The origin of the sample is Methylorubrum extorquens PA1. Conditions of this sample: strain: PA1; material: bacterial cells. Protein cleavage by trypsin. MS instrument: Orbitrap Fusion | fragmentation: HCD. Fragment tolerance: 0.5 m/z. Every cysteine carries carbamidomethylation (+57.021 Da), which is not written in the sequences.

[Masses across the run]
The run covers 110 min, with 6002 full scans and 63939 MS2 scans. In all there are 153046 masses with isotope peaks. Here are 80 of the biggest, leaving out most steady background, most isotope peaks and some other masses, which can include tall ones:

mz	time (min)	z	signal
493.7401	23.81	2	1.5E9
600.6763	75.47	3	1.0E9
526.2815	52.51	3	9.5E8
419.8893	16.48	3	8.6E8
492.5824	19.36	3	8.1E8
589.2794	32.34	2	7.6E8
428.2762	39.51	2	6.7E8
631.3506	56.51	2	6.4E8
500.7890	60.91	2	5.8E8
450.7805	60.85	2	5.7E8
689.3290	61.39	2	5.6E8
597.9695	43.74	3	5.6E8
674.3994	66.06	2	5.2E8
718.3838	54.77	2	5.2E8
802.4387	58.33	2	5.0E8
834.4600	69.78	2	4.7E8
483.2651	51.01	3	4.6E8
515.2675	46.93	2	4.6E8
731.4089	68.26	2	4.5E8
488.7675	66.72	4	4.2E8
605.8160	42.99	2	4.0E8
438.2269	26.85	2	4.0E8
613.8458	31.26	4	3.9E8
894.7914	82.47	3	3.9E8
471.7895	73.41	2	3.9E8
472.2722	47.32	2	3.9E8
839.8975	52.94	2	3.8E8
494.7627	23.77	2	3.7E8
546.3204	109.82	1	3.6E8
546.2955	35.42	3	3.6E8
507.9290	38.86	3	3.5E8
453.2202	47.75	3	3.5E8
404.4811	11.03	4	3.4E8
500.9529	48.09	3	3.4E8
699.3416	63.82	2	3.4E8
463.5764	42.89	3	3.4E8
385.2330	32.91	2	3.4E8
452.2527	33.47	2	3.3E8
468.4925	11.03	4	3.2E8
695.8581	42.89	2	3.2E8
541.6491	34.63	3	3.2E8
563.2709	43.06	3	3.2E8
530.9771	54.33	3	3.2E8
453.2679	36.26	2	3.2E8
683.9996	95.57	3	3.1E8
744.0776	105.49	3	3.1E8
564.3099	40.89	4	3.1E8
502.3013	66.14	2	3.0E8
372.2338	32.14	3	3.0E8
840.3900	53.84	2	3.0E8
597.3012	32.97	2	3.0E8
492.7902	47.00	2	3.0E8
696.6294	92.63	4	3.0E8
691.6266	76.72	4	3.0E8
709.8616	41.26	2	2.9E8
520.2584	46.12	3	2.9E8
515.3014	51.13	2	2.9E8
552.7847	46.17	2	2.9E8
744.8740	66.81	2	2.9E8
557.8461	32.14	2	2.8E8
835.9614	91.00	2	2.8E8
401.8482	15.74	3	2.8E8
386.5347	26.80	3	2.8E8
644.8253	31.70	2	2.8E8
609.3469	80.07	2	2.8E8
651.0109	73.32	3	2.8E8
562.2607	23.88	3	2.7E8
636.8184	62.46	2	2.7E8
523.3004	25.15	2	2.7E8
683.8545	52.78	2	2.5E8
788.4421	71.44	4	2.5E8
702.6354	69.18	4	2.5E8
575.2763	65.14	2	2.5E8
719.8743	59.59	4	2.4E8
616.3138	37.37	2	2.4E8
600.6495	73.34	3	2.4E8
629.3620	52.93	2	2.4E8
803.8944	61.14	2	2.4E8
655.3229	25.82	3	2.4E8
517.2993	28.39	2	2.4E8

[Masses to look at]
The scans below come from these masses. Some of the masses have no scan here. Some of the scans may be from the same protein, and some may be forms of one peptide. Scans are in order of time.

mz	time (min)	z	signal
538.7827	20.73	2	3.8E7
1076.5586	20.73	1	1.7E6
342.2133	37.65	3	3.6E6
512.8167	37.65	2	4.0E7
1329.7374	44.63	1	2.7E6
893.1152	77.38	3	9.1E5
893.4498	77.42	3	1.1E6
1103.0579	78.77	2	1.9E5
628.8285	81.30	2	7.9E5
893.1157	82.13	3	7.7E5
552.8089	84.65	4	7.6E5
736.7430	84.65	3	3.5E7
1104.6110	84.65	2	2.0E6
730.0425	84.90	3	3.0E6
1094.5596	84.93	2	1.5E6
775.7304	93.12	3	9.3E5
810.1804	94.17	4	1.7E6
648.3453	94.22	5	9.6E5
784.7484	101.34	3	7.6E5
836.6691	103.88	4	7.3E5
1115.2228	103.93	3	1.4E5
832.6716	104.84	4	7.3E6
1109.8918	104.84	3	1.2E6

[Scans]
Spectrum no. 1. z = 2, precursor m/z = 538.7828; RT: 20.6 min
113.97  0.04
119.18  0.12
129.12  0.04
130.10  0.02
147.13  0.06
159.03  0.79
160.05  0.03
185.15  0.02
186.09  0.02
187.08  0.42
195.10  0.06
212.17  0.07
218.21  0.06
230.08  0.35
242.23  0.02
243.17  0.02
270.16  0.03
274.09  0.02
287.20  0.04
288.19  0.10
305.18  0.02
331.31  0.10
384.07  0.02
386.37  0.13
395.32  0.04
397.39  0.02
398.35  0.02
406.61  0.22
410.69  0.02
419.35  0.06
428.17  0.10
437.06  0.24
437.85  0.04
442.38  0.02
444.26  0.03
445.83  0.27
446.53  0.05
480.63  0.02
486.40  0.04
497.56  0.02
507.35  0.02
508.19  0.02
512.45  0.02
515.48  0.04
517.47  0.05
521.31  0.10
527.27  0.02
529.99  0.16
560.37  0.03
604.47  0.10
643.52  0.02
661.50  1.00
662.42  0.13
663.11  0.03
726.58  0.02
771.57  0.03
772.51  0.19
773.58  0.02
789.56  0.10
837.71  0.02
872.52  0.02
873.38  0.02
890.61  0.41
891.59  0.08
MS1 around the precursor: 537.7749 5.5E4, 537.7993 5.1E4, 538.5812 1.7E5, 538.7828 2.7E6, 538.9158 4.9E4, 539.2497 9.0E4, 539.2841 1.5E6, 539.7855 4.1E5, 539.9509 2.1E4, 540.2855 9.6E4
Peak annotations: [(147.13, "y1 +K"), (218.21, "y2 +A"), (331.31, "y3 +L"), (517.47, "y5 +AD"), (604.47, "y6 +S"), (661.50, "y7 +G"), (789.56, "y8 +Q"), (395.32, "y8²⁺"), (890.61, "y9 +T"), (445.83, "y9²⁺"), (187.08, "b2 +SV"), (288.19, "b3 +T"), (560.37, "b6 +QGS"), (129.12, "y1-H2O"), (428.17, "y4-H2O"), (643.52, "y7-H2O"), (771.57, "y8-H2O"), (772.51, "y8-NH3"), (386.37, "y8-H2O²⁺"), (872.52, "y9-H2O"), (437.06, "y9-H2O²⁺"), (270.16, "b3-H2O"), (398.35, "b4-H2O"), (159.03, "a2"), (529.99, "parent-H2O²⁺"), (662.42, "y7 iso1"), (773.58, "y8-NH3 iso1"), (891.59, "y9 iso1")]
ID: SVTQGSADLAK
Certainty: 99%
From: Chaperone protein HtpG (htpG, A9W1H7, Methylorubrum extorquens)

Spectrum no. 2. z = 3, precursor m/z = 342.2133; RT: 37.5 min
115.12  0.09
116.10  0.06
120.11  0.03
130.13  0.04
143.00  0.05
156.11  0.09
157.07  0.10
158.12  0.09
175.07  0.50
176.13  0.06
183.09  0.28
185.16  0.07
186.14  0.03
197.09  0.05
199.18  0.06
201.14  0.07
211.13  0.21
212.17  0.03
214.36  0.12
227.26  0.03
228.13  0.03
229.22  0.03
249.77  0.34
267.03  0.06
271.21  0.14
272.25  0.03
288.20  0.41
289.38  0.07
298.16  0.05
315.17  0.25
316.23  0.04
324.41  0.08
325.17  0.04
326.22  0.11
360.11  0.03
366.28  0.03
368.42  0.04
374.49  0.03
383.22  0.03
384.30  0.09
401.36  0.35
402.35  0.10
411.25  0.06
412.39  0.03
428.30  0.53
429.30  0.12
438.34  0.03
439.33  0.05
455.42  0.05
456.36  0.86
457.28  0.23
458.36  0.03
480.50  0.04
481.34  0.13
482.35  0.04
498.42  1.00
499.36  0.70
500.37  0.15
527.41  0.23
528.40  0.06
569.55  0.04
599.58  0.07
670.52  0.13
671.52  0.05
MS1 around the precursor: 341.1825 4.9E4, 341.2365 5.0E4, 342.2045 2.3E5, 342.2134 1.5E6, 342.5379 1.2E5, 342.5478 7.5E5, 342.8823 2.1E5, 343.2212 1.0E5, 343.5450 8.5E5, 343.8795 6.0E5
Peak annotations: [(175.07, "y1 +R"), (288.20, "y2 +L"), (401.36, "y3 +L"), (498.42, "y4 +P"), (249.77, "y4²⁺"), (456.36, "b4"), (527.41, "b5 +A"), (271.21, "y2-NH3"), (384.30, "y3-NH3"), (481.34, "y4-NH3"), (326.22, "b3-NH3"), (438.34, "b4-H2O"), (315.17, "a3"), (402.35, "y3 iso1"), (457.28, "b4 iso1"), (482.35, "y4-NH3 iso1"), (528.40, "b5 iso1")]
ID: RGEIAPLLR
Certainty: 99%
From: Chaperone protein HtpG (htpG, A9W1H7, Methylorubrum extorquens)

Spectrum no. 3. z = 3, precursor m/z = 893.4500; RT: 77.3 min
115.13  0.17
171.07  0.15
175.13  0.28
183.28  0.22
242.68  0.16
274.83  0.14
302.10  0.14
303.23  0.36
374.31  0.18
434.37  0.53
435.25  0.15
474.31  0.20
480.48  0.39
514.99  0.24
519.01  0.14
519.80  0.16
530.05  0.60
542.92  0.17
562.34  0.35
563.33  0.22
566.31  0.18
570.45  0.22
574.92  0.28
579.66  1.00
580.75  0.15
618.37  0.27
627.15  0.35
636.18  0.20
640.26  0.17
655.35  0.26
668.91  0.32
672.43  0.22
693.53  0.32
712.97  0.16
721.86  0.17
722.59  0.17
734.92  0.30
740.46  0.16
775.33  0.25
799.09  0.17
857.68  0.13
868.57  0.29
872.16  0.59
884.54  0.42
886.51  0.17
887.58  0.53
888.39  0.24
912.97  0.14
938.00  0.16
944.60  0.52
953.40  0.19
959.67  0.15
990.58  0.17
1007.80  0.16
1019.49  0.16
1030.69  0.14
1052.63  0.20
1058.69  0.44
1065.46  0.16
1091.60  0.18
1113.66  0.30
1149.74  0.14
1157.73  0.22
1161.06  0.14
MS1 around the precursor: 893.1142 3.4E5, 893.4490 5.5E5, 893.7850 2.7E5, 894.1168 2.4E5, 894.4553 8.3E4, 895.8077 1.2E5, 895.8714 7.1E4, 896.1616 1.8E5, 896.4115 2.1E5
Peak annotations: [(175.13, "y1 +R"), (303.23, "y2 +Q"), (434.37, "y3 +M"), (562.34, "y4 +Q"), (887.58, "y7 +PDL"), (1091.60, "y9 +M[+15.9949]G"), (574.92, "y10²⁺ +G"), (618.37, "y11²⁺ +S"), (668.91, "y12²⁺ +T"), (474.31, "b4"), (959.67, "b9"), (480.48, "b9²⁺"), (530.05, "b10²⁺ +V"), (1157.73, "b11 +V"), (579.66, "b11²⁺"), (636.18, "b12²⁺ +L"), (721.86, "b14²⁺ +AT"), (627.15, "b12-H2O²⁺"), (712.97, "b14-H2O²⁺"), (1113.66, "b22-H2O²⁺"), (1030.69, "a10"), (570.45, "b5-NH3 or b11-H2O²⁺"), (944.60, "y8 or b19²⁺"), (1058.69, "b10 or b21²⁺"), (435.25, "y3 iso1")]
ID: TTDRLVDSAVVLATSGM[+15.9949]GPDLQMQR as its M+1 isotope
Certainty: 99%
From: Chaperone protein HtpG (htpG, A9W1H7, Methylorubrum extorquens)

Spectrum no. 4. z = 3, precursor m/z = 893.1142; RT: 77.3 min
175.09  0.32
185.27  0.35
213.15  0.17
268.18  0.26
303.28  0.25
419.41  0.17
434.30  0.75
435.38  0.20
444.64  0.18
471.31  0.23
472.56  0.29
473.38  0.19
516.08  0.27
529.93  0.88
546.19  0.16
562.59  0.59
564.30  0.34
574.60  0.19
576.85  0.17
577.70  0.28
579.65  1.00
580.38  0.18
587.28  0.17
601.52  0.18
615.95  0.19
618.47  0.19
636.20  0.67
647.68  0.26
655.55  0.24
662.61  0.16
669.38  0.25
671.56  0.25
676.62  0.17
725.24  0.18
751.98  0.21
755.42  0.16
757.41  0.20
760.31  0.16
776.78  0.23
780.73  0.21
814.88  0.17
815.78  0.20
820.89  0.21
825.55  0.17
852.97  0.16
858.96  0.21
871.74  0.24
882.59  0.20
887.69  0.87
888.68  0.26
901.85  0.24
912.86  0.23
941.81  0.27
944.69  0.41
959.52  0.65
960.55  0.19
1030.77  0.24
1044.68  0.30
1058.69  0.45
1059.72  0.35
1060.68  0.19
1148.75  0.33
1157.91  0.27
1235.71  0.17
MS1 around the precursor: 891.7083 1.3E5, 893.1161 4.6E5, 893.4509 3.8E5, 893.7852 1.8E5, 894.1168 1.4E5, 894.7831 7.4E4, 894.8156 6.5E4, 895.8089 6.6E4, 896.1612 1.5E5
Peak annotations: [(303.28, "y2 +QR"), (434.30, "y3 +M"), (562.59, "y4 +Q"), (887.69, "y7 +PDL"), (944.69, "y8 +G"), (1148.75, "y10 +GM[+15.9949]"), (1235.71, "y11 +S"), (618.47, "y11²⁺"), (959.52, "b9"), (529.93, "b10²⁺ +V"), (1157.91, "b11 +V"), (579.65, "b11²⁺"), (636.20, "b12²⁺ +L"), (671.56, "b13²⁺ +A"), (185.27, "b2-H2O"), (662.61, "b13-H2O²⁺"), (1030.77, "a10"), (175.09, "y1 or a2"), (1058.69, "b10 or b21²⁺"), (435.38, "y3 iso1"), (960.55, "b9 iso1")]
ID: TTDRLVDSAVVLATSGM[+15.9949]GPDLQMQR
Certainty: 99%
From: Chaperone protein HtpG (htpG, A9W1H7, Methylorubrum extorquens)

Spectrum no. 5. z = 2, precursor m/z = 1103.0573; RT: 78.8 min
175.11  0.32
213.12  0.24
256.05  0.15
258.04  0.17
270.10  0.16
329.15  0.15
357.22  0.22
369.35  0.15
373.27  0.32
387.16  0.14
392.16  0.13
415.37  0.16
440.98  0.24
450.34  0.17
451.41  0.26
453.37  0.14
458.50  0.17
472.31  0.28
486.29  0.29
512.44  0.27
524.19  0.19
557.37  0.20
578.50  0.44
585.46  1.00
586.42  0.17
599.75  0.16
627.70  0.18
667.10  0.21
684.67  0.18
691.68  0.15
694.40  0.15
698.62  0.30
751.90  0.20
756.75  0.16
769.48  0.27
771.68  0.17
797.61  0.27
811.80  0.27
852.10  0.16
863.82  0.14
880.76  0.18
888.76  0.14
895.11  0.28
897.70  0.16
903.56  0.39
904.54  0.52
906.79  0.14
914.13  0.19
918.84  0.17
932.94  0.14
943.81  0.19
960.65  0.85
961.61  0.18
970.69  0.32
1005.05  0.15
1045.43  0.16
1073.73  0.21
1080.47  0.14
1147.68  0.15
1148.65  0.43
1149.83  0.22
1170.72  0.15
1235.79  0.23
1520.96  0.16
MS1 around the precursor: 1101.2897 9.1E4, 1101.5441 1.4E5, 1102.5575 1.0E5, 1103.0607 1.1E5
Peak annotations: [(175.11, "y1 +R"), (450.34, "y3 +M[+15.9949]Q"), (578.50, "y4 +Q"), (691.68, "y5 +L"), (903.56, "y7 +PD"), (960.65, "y8 +G"), (1148.65, "y10 +GM"), (1235.79, "y11 +S"), (1520.96, "y14 +LAT"), (213.12, "b2 +LV"), (415.37, "b4 +DS"), (486.29, "b5 +A"), (585.46, "b6 +V"), (684.67, "b7 +V"), (797.61, "b8 +L"), (458.50, "a5"), (557.37, "a6"), (769.48, "a8"), (586.42, "b6 iso1"), (961.61, "y8 iso1"), (1149.83, "y10 iso1")]
ID: LVDSAVVLATSGMGPDLQM[+15.9949]QR as its M+1 isotope
Certainty: 99%
From: Chaperone protein HtpG (htpG, A9W1H7, Methylorubrum extorquens)

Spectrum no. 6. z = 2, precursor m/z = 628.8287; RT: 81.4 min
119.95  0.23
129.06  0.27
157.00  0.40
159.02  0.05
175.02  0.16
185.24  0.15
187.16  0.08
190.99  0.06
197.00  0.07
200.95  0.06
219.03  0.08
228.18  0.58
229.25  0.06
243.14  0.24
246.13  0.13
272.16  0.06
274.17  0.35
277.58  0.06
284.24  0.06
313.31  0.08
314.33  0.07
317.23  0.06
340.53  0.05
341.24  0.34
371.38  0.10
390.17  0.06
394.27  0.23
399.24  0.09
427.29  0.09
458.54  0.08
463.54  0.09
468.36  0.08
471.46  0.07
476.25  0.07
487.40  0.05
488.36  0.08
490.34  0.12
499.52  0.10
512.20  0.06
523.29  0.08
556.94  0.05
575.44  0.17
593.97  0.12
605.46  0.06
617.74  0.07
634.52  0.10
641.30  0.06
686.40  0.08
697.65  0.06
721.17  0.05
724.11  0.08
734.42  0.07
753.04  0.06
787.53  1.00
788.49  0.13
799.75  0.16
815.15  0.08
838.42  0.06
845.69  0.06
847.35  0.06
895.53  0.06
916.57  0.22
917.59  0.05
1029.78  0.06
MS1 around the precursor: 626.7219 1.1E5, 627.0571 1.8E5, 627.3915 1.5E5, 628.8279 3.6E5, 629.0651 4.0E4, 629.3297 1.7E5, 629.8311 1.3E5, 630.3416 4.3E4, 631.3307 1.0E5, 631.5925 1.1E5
Peak annotations: [(175.02, "y1 +R"), (274.17, "y2 +V"), (476.25, "y4 +SD"), (575.44, "y5 +V"), (787.53, "y7 +PD"), (394.27, "y7²⁺"), (916.57, "y8 +E"), (157.00, "b1 +[+43.0058]-L"), (228.18, "b2 +A"), (341.24, "b3 +L"), (371.38, "y3-H2O"), (129.06, "a1"), (313.31, "a3"), (788.49, "y7 iso1"), (917.59, "y8 iso1")]
ID: [+43.0058]-LALEPDVSDVR
Certainty: 90%
From: Chaperone protein HtpG (htpG, A9W1H7, Methylorubrum extorquens)

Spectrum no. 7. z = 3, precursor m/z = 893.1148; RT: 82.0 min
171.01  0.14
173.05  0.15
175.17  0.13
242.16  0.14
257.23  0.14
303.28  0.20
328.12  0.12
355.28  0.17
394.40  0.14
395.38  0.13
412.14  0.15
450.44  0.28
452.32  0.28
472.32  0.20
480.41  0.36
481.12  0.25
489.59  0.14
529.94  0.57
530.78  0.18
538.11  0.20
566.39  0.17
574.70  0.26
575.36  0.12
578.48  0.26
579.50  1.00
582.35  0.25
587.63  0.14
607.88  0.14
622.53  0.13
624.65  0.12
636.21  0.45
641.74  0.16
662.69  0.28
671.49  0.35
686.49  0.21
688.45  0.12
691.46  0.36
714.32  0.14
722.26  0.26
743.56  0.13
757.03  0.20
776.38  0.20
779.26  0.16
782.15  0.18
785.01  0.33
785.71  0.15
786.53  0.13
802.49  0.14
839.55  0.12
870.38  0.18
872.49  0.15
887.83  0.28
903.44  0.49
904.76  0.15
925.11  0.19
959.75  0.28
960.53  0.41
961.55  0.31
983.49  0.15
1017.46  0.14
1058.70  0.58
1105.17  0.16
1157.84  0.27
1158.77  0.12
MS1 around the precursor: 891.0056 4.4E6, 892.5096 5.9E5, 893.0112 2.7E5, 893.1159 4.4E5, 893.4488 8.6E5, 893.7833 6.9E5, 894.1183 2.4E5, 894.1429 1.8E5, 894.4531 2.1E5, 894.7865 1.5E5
Same precursor as scan 4, but 5 min later. A modification may sit on another residue here, which would move the fragments between the two sites. Shared peaks include that scan's b9, b10²⁺, b11, b11²⁺, b12²⁺, b13²⁺ and y2.
Peak annotations: [(175.17, "y1 +R"), (303.28, "y2 +Q"), (450.44, "y3 +M[+15.9949]"), (578.48, "y4 +Q"), (691.46, "y5 +L"), (903.44, "y7 +PD"), (452.32, "y7²⁺"), (960.53, "y8 +G"), (686.49, "b6"), (959.75, "b9 +DSA"), (480.41, "b9²⁺"), (1058.70, "b10 +V"), (529.94, "b10²⁺"), (1157.84, "b11 +V"), (579.50, "b11²⁺"), (636.21, "b12²⁺ +L"), (671.49, "b13²⁺ +A"), (722.26, "b14²⁺ +T"), (662.69, "b13-H2O²⁺"), (785.01, "b16-H2O²⁺"), (961.55, "y8 iso1"), (1158.77, "b11 iso1")]
ID: TTDRLVDSAVVLATSGMGPDLQM[+15.9949]QR
Certainty: 99%
From: Chaperone protein HtpG (htpG, A9W1H7, Methylorubrum extorquens)

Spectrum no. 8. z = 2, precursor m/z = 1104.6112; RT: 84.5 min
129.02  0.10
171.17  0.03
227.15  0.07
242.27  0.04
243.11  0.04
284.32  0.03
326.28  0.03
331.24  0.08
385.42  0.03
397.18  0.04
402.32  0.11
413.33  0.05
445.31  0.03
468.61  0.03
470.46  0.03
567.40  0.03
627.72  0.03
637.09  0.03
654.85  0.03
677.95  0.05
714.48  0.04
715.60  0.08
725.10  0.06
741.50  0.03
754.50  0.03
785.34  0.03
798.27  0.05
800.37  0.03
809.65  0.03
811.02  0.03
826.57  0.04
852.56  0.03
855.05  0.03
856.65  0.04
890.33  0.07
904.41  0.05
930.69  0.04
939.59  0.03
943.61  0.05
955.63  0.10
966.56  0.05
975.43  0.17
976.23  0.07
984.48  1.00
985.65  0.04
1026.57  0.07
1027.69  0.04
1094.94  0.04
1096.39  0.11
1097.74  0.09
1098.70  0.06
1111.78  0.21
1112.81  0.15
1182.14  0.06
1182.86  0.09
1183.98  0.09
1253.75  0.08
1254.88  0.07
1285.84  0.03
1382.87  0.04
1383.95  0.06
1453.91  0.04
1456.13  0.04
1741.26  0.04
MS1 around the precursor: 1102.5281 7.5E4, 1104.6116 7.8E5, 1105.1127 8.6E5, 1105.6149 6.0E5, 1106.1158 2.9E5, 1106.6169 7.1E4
Peak annotations: [(331.24, "y3 +ALK"), (402.32, "y4 +A"), (715.60, "y7 +TLV"), (943.61, "y9 +LD"), (1111.78, "y11 +PA"), (1182.86, "y12 +A"), (1253.75, "y13 +A"), (627.72, "y13²⁺"), (1382.87, "y14 +E"), (1453.91, "y15 +A"), (984.48, "y20²⁺"), (826.57, "b8"), (955.63, "b9 +E"), (1026.57, "b10 +A"), (1097.74, "b11 +A"), (129.02, "y1-H2O"), (385.42, "y4-NH3"), (809.65, "b8-NH3"), (975.43, "b20²⁺ or y20-H2O²⁺"), (1027.69, "b10 iso1"), (1098.70, "b11 iso1"), (1112.81, "y11 iso1"), (1254.88, "y13 iso1")]
ID: LKPEGETAEAAPALDTLVAALK
Certainty: 99%
From: Chaperone protein HtpG (htpG, A9W1H7, Methylorubrum extorquens)

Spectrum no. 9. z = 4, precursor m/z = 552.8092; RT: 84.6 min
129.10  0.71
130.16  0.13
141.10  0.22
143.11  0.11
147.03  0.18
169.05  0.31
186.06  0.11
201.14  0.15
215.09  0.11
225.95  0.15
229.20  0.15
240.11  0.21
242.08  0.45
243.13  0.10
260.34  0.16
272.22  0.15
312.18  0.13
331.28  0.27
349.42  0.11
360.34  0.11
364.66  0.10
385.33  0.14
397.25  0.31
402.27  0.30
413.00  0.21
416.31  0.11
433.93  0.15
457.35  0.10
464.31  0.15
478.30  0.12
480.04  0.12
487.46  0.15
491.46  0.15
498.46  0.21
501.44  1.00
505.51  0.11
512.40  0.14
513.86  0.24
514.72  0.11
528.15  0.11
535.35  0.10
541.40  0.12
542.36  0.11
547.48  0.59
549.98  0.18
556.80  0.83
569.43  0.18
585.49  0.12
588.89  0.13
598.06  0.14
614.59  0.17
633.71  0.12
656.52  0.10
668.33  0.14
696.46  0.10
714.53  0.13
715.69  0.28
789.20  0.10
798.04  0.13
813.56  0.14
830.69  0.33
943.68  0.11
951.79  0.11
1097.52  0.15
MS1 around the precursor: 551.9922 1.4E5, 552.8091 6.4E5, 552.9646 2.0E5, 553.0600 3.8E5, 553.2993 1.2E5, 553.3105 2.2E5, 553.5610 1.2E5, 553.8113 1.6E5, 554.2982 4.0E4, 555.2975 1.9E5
Same neutral mass as scan 8, at another charge and at about the same time. Shared peaks include that scan's b11, y3, y4, y7 and y9.
Peak annotations: [(147.03, "y1 +K"), (260.34, "y2 +L"), (331.28, "y3 +A"), (402.27, "y4 +A"), (501.44, "y5 +V"), (614.59, "y6 +L"), (715.69, "y7 +T"), (830.69, "y8 +D"), (943.68, "y9 +L"), (556.80, "y11²⁺ +PA"), (478.30, "b9²⁺"), (513.86, "b10²⁺ +A"), (1097.52, "b11 +A"), (598.06, "b12²⁺ +P"), (633.71, "b13²⁺ +A"), (798.04, "b16²⁺ +LDT"), (129.10, "y1-H2O"), (385.33, "y4-NH3"), (813.56, "y8-NH3"), (547.48, "y11-H2O²⁺"), (789.20, "b16-H2O²⁺"), (242.08, "b2 or y2-H2O")]
ID: LKPEGETAEAAPALDTLVAALK
Certainty: 99%
From: Chaperone protein HtpG (htpG, A9W1H7, Methylorubrum extorquens)

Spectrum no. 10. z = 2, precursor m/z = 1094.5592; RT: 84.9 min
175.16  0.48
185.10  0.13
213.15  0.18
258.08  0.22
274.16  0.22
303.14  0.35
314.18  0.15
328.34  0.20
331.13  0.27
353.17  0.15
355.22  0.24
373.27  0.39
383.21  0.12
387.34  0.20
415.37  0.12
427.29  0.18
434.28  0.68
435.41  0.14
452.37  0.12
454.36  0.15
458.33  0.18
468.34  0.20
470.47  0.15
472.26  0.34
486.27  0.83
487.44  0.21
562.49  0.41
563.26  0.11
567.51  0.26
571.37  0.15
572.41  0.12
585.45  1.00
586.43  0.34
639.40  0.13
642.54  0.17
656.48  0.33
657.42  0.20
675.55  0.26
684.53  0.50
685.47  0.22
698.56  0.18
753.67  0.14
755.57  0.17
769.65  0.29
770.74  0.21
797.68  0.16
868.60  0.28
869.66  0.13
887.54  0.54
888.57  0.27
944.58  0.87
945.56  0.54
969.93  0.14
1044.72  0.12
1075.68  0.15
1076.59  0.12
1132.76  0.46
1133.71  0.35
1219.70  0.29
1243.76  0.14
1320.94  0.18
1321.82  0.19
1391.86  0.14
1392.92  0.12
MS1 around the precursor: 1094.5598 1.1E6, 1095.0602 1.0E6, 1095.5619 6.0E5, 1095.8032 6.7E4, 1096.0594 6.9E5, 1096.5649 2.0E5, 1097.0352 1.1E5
Relative to scan 4, the neutral mass is about 489.22 Da lighter. Recurring here: scan 4's y2, y3, y4, y7 and y8.
Peak annotations: [(175.16, "y1 +R"), (303.14, "y2 +Q"), (434.28, "y3 +M"), (562.49, "y4 +Q"), (675.55, "y5 +L"), (887.54, "y7 +PD"), (944.58, "y8 +G"), (1075.68, "y9 +M"), (1132.76, "y10 +G"), (1219.70, "y11 +S"), (1391.86, "y13 +AT"), (213.15, "b2 +LV"), (328.34, "b3 +D"), (415.37, "b4 +S"), (486.27, "b5 +A"), (585.45, "b6 +V"), (684.53, "b7 +V"), (797.68, "b8 +L"), (868.60, "b9 +A"), (468.34, "b5-H2O"), (567.51, "b6-H2O"), (387.34, "a4"), (458.33, "a5"), (656.48, "a7"), (769.65, "a8"), (435.41, "y3 iso1"), (487.44, "b5 iso1"), (586.43, "b6 iso1"), (685.47, "b7 iso1"), (869.66, "b9 iso1"), (888.57, "y7 iso1"), (945.56, "y8 iso1"), (1076.59, "y9 iso1"), (1133.71, "y10 iso1"), (1392.92, "y13 iso1")]
ID: LVDSAVVLATSGMGPDLQMQR
Certainty: 99%
From: Chaperone protein HtpG (htpG, A9W1H7, Methylorubrum extorquens)

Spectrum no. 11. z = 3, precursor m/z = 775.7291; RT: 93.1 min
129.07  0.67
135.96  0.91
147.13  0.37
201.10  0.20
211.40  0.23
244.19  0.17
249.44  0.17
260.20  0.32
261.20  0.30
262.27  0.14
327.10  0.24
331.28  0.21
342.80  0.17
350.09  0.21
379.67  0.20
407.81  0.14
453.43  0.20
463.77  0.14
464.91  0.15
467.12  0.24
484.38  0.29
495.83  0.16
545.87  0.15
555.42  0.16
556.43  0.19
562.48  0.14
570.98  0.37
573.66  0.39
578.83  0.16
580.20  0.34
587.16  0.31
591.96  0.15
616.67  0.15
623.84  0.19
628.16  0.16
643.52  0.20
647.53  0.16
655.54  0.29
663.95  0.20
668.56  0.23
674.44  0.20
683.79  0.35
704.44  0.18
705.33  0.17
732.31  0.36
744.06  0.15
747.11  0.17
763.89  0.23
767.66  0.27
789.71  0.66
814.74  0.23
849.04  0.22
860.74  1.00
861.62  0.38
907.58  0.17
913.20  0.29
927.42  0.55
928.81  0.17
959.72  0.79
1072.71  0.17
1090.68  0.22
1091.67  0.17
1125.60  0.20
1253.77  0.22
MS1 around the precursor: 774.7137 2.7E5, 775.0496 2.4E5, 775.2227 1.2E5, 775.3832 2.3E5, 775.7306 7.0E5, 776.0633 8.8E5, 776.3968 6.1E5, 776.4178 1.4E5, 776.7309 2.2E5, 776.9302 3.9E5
Peak annotations: [(147.13, "y1 +K"), (331.28, "y3 +AL"), (674.44, "y6 +DVE"), (789.71, "y7 +D"), (860.74, "y8 +A"), (959.72, "y9 +V"), (1072.71, "y10 +L"), (732.31, "y19³⁺"), (407.81, "b7²⁺"), (927.42, "b8 +I"), (1090.68, "b9 +Y"), (545.87, "b9²⁺"), (1253.77, "b10 +Y"), (683.79, "b11²⁺ +L"), (260.20, "y2 or b2"), (135.96, "Imm-Y"), (861.62, "y8 iso1"), (1091.67, "b9 iso1")]
ID: MKPEQEAIYYLVADDVEALK
Certainty: 99%
From: Chaperone protein HtpG (htpG, A9W1H7, Methylorubrum extorquens)

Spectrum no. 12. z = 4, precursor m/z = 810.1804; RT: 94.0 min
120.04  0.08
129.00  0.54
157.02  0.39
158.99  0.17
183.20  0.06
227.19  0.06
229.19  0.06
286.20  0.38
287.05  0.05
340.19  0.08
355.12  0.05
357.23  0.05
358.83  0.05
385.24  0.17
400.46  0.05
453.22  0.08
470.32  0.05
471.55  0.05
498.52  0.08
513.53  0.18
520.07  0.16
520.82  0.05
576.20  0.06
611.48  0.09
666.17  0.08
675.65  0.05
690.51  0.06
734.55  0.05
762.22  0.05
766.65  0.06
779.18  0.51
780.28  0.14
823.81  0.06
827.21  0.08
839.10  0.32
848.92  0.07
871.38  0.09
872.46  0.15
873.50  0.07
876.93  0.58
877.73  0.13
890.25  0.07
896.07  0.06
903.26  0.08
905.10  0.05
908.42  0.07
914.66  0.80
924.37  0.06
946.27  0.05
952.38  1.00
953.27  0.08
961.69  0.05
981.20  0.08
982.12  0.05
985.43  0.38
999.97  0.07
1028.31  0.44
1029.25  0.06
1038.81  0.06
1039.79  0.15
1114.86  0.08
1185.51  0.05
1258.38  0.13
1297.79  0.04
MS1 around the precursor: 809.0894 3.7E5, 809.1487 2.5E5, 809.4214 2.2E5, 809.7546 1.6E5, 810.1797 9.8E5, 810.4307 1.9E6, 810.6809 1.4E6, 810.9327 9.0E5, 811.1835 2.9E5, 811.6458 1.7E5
Peak annotations: [(513.53, "y4"), (872.46, "y14²⁺"), (981.20, "y16²⁺ +AF"), (1038.81, "y17²⁺ +D"), (839.10, "y21³⁺"), (876.93, "y22³⁺ +L"), (1028.31, "y26³⁺"), (157.02, "b2 +GV"), (286.20, "b3 +E"), (498.52, "b5 +VL"), (611.48, "b6 +L"), (890.25, "b16²⁺"), (129.00, "a2"), (357.23, "a4"), (470.32, "a5"), (385.24, "y3 or b4"), (666.17, "y11²⁺ or b13-H2O²⁺"), (779.18, "y13²⁺ or b21³⁺"), (120.04, "Imm-F"), (158.99, "Imm-W")]
ID: GVEVLLLSDHVDAFWPEQLGKFEDKPLR
Certainty: 99%
From: Chaperone protein HtpG (htpG, A9W1H7, Methylorubrum extorquens)

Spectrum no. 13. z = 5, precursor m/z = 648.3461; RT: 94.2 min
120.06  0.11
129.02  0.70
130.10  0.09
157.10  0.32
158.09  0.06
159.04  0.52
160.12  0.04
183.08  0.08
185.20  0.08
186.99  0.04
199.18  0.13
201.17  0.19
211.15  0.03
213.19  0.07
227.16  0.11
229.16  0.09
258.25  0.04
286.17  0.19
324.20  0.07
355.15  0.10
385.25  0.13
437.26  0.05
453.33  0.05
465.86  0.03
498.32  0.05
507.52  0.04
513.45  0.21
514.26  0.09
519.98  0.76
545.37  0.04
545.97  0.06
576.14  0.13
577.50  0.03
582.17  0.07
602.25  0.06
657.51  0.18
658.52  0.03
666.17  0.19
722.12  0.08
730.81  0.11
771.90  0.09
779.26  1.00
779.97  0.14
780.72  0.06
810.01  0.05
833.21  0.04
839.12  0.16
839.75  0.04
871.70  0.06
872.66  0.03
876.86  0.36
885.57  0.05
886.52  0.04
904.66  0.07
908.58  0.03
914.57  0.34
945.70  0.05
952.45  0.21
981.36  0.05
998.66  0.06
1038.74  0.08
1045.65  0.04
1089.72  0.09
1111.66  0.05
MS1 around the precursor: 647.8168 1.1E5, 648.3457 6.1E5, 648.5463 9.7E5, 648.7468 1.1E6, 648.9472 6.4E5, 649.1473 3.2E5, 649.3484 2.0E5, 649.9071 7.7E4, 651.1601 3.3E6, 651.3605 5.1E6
The same neutral mass as scan 12, at another charge and at about the same time. Shared peaks include scan 12's b2, b3, b5, y4, y17²⁺, y21³⁺ and y22³⁺.
Peak annotations: [(513.45, "y4"), (904.66, "y7 +FED"), (1089.72, "y9 +GK"), (545.37, "y9²⁺"), (1038.74, "y17²⁺"), (839.12, "y21³⁺"), (876.86, "y22³⁺ +L"), (914.57, "y23³⁺ +L"), (157.10, "b2 +GV"), (286.17, "b3 +E"), (498.32, "b5 +VL"), (908.58, "b9-H2O"), (1045.65, "b10-H2O"), (129.02, "a2"), (258.25, "a3"), (385.25, "y3 or b4"), (666.17, "y11²⁺ or b13-H2O²⁺"), (120.06, "Imm-F"), (159.04, "Imm-W"), (514.26, "y4 iso1")]
ID: GVEVLLLSDHVDAFWPEQLGKFEDKPLR
Certainty: 99%
From: Chaperone protein HtpG (htpG, A9W1H7, Methylorubrum extorquens)

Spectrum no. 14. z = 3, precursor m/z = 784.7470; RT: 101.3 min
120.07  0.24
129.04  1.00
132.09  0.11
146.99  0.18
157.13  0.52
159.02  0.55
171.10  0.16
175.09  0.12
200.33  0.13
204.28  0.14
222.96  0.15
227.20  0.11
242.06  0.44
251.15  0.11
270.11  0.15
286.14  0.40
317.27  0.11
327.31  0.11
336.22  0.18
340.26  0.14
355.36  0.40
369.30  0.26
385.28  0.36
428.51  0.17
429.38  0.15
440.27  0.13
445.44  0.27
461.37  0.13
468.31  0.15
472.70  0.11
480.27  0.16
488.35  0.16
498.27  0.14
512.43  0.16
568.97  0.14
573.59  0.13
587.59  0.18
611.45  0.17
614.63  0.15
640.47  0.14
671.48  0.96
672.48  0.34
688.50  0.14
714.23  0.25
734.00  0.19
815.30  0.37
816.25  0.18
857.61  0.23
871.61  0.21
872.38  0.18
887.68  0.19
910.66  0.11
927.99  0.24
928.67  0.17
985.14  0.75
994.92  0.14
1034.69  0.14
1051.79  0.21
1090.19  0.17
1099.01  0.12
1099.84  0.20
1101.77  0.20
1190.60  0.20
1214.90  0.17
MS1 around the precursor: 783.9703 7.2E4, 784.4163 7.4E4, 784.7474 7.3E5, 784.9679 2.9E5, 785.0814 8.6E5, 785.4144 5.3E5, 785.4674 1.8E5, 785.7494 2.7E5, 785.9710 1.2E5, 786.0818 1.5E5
Relative to scan 12, the neutral mass is about 885.47 Da lighter. Shared peaks include that scan's b2, b3, b5 and b6.
Peak annotations: [(204.28, "y2 +GK"), (317.27, "y3 +L"), (445.44, "y4 +Q"), (671.48, "y6 +PE"), (336.22, "y6²⁺"), (857.61, "y7 +W"), (1190.60, "y10 +DAF"), (714.23, "y12²⁺ +HV"), (815.30, "y14²⁺ +SD"), (871.61, "y15²⁺ +L"), (927.99, "y16²⁺ +L"), (157.13, "b2 +GV"), (286.14, "b3 +E"), (385.28, "b4 +V"), (498.27, "b5 +L"), (611.45, "b6 +L"), (480.27, "b5-H2O"), (129.04, "a2 or y1-H2O"), (120.07, "Imm-F"), (159.02, "Imm-W"), (672.48, "y6 iso1")]
ID: GVEVLLLSDHVDAFWPEQLGK
Certainty: 99%
From: Chaperone protein HtpG (htpG, A9W1H7, Methylorubrum extorquens)

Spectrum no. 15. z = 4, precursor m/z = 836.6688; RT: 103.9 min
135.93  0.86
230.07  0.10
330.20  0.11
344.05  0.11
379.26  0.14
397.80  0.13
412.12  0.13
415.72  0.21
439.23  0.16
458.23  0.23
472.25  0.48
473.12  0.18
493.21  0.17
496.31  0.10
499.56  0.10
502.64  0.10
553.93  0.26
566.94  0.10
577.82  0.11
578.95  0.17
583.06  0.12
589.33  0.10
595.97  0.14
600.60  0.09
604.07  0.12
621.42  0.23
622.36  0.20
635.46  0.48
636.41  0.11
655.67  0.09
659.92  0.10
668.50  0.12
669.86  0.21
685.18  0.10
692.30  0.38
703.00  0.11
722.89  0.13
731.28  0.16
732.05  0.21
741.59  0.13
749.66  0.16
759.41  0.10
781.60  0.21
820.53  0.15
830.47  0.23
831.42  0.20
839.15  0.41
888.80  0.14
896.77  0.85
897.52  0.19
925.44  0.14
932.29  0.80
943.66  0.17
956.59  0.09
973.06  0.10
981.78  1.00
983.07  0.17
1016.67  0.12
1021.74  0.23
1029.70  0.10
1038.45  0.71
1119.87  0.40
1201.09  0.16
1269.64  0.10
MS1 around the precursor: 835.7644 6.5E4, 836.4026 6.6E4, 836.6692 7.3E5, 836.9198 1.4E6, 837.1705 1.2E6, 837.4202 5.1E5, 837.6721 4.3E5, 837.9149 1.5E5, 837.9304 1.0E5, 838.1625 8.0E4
Peak annotations: [(379.26, "y3 +GFR"), (621.42, "y5 +LE"), (749.66, "y6 +Q"), (820.53, "y7 +A"), (1021.74, "y9 +NS"), (732.05, "y13²⁺"), (781.60, "y14²⁺ +V"), (896.77, "y16²⁺ +DD"), (932.29, "y17²⁺ +A"), (981.78, "y18²⁺ +V"), (1038.45, "y19²⁺ +L"), (1119.87, "y20²⁺ +Y"), (1201.09, "y21²⁺ +Y"), (759.41, "b6"), (830.47, "b7 +A"), (415.72, "b7²⁺"), (943.66, "b8 +I"), (472.25, "b8²⁺"), (1269.64, "b10 +YY"), (635.46, "b10²⁺"), (925.44, "b8-H2O"), (553.93, "b9²⁺ or y15-H2O³⁺"), (692.30, "b11²⁺ or y19³⁺"), (839.15, "y15²⁺ or y22³⁺"), (135.93, "Imm-Y")]
ID: M[+15.9949]KPEQEAIYYLVADDVEALKNSAQLEGFR
Certainty: 99%
From: Chaperone protein HtpG (htpG, A9W1H7, Methylorubrum extorquens)

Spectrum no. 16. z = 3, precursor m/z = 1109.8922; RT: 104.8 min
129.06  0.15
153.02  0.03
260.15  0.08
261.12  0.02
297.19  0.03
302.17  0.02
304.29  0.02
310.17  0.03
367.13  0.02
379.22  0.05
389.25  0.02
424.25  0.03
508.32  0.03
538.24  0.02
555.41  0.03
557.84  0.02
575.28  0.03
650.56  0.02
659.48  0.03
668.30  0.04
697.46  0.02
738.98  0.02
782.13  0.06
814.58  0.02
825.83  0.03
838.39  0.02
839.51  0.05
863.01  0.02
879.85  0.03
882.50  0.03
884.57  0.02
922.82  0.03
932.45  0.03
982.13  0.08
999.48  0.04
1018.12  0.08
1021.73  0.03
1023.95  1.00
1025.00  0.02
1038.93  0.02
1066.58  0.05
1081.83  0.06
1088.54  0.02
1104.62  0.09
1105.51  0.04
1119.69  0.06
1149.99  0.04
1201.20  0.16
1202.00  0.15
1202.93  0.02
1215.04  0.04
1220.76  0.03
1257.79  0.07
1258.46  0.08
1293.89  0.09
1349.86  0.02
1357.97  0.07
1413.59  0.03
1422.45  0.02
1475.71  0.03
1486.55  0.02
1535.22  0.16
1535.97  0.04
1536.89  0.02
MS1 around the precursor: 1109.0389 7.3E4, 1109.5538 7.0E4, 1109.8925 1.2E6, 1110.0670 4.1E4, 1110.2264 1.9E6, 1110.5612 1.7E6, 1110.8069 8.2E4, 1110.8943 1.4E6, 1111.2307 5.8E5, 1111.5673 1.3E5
Compared with scan 15, this peptide measures about 15.99 Da lighter. Shared peaks include scan 15's y3, y20²⁺ and y21²⁺. Moved by the same mass: that scan's b7 to 814.58.
Peak annotations: [(379.22, "y3 +GFR"), (508.32, "y4 +E"), (575.28, "y10²⁺"), (1119.69, "y20²⁺"), (1201.20, "y21²⁺ +Y"), (1257.79, "y22²⁺ +I"), (1357.97, "y24²⁺ +EA"), (1535.22, "y27²⁺ +PEQ"), (1023.95, "y27³⁺"), (260.15, "b2 +MK"), (814.58, "b7"), (304.29, "y2-H2O")]
ID: MKPEQEAIYYLVADDVEALKNSAQLEGFR
Certainty: 90%
From: Chaperone protein HtpG (htpG, A9W1H7, Methylorubrum extorquens)

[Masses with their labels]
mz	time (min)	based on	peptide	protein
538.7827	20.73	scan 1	SVTQGSADLAK	htpG
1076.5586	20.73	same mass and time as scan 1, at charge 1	SVTQGSADLAK	htpG
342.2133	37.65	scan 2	RGEIAPLLR	htpG
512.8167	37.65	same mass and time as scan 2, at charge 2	RGEIAPLLR	htpG
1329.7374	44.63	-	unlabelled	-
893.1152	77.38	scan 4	TTDRLVDSAVVLATSGM[+15.9949]GPDLQMQR	htpG
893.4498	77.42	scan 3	TTDRLVDSAVVLATSGM[+15.9949]GPDLQMQR as its M+1 isotope	htpG
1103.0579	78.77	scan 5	LVDSAVVLATSGMGPDLQM[+15.9949]QR as its M+1 isotope	htpG
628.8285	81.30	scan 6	[+43.0058]-LALEPDVSDVR	htpG
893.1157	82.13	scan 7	TTDRLVDSAVVLATSGMGPDLQM[+15.9949]QR	htpG
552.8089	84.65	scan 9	LKPEGETAEAAPALDTLVAALK	htpG
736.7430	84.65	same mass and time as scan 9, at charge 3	LKPEGETAEAAPALDTLVAALK	htpG
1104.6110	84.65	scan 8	LKPEGETAEAAPALDTLVAALK	htpG
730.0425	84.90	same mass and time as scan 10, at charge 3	LVDSAVVLATSGMGPDLQMQR	htpG
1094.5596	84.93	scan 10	LVDSAVVLATSGMGPDLQMQR	htpG
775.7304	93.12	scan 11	MKPEQEAIYYLVADDVEALK	htpG
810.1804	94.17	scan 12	GVEVLLLSDHVDAFWPEQLGKFEDKPLR	htpG
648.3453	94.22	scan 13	GVEVLLLSDHVDAFWPEQLGKFEDKPLR	htpG
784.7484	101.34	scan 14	GVEVLLLSDHVDAFWPEQLGK	htpG
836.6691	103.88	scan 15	M[+15.9949]KPEQEAIYYLVADDVEALKNSAQLEGFR	htpG
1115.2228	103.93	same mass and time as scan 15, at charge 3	M[+15.9949]KPEQEAIYYLVADDVEALKNSAQLEGFR	htpG
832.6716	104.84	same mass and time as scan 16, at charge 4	MKPEQEAIYYLVADDVEALKNSAQLEGFR	htpG
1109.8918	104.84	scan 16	MKPEQEAIYYLVADDVEALKNSAQLEGFR	htpG

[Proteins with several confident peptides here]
- Scans 1, 2, 3, 4, 5, 6, 7, 8, 9, 10, 11, 12, 13, 14, 15 and 16: 10 peptides of Chaperone protein HtpG (htpG, A9W1H7, Methylorubrum extorquens). These scans cover residues 390-398, 417-445 and 448-544 of its 626 residues.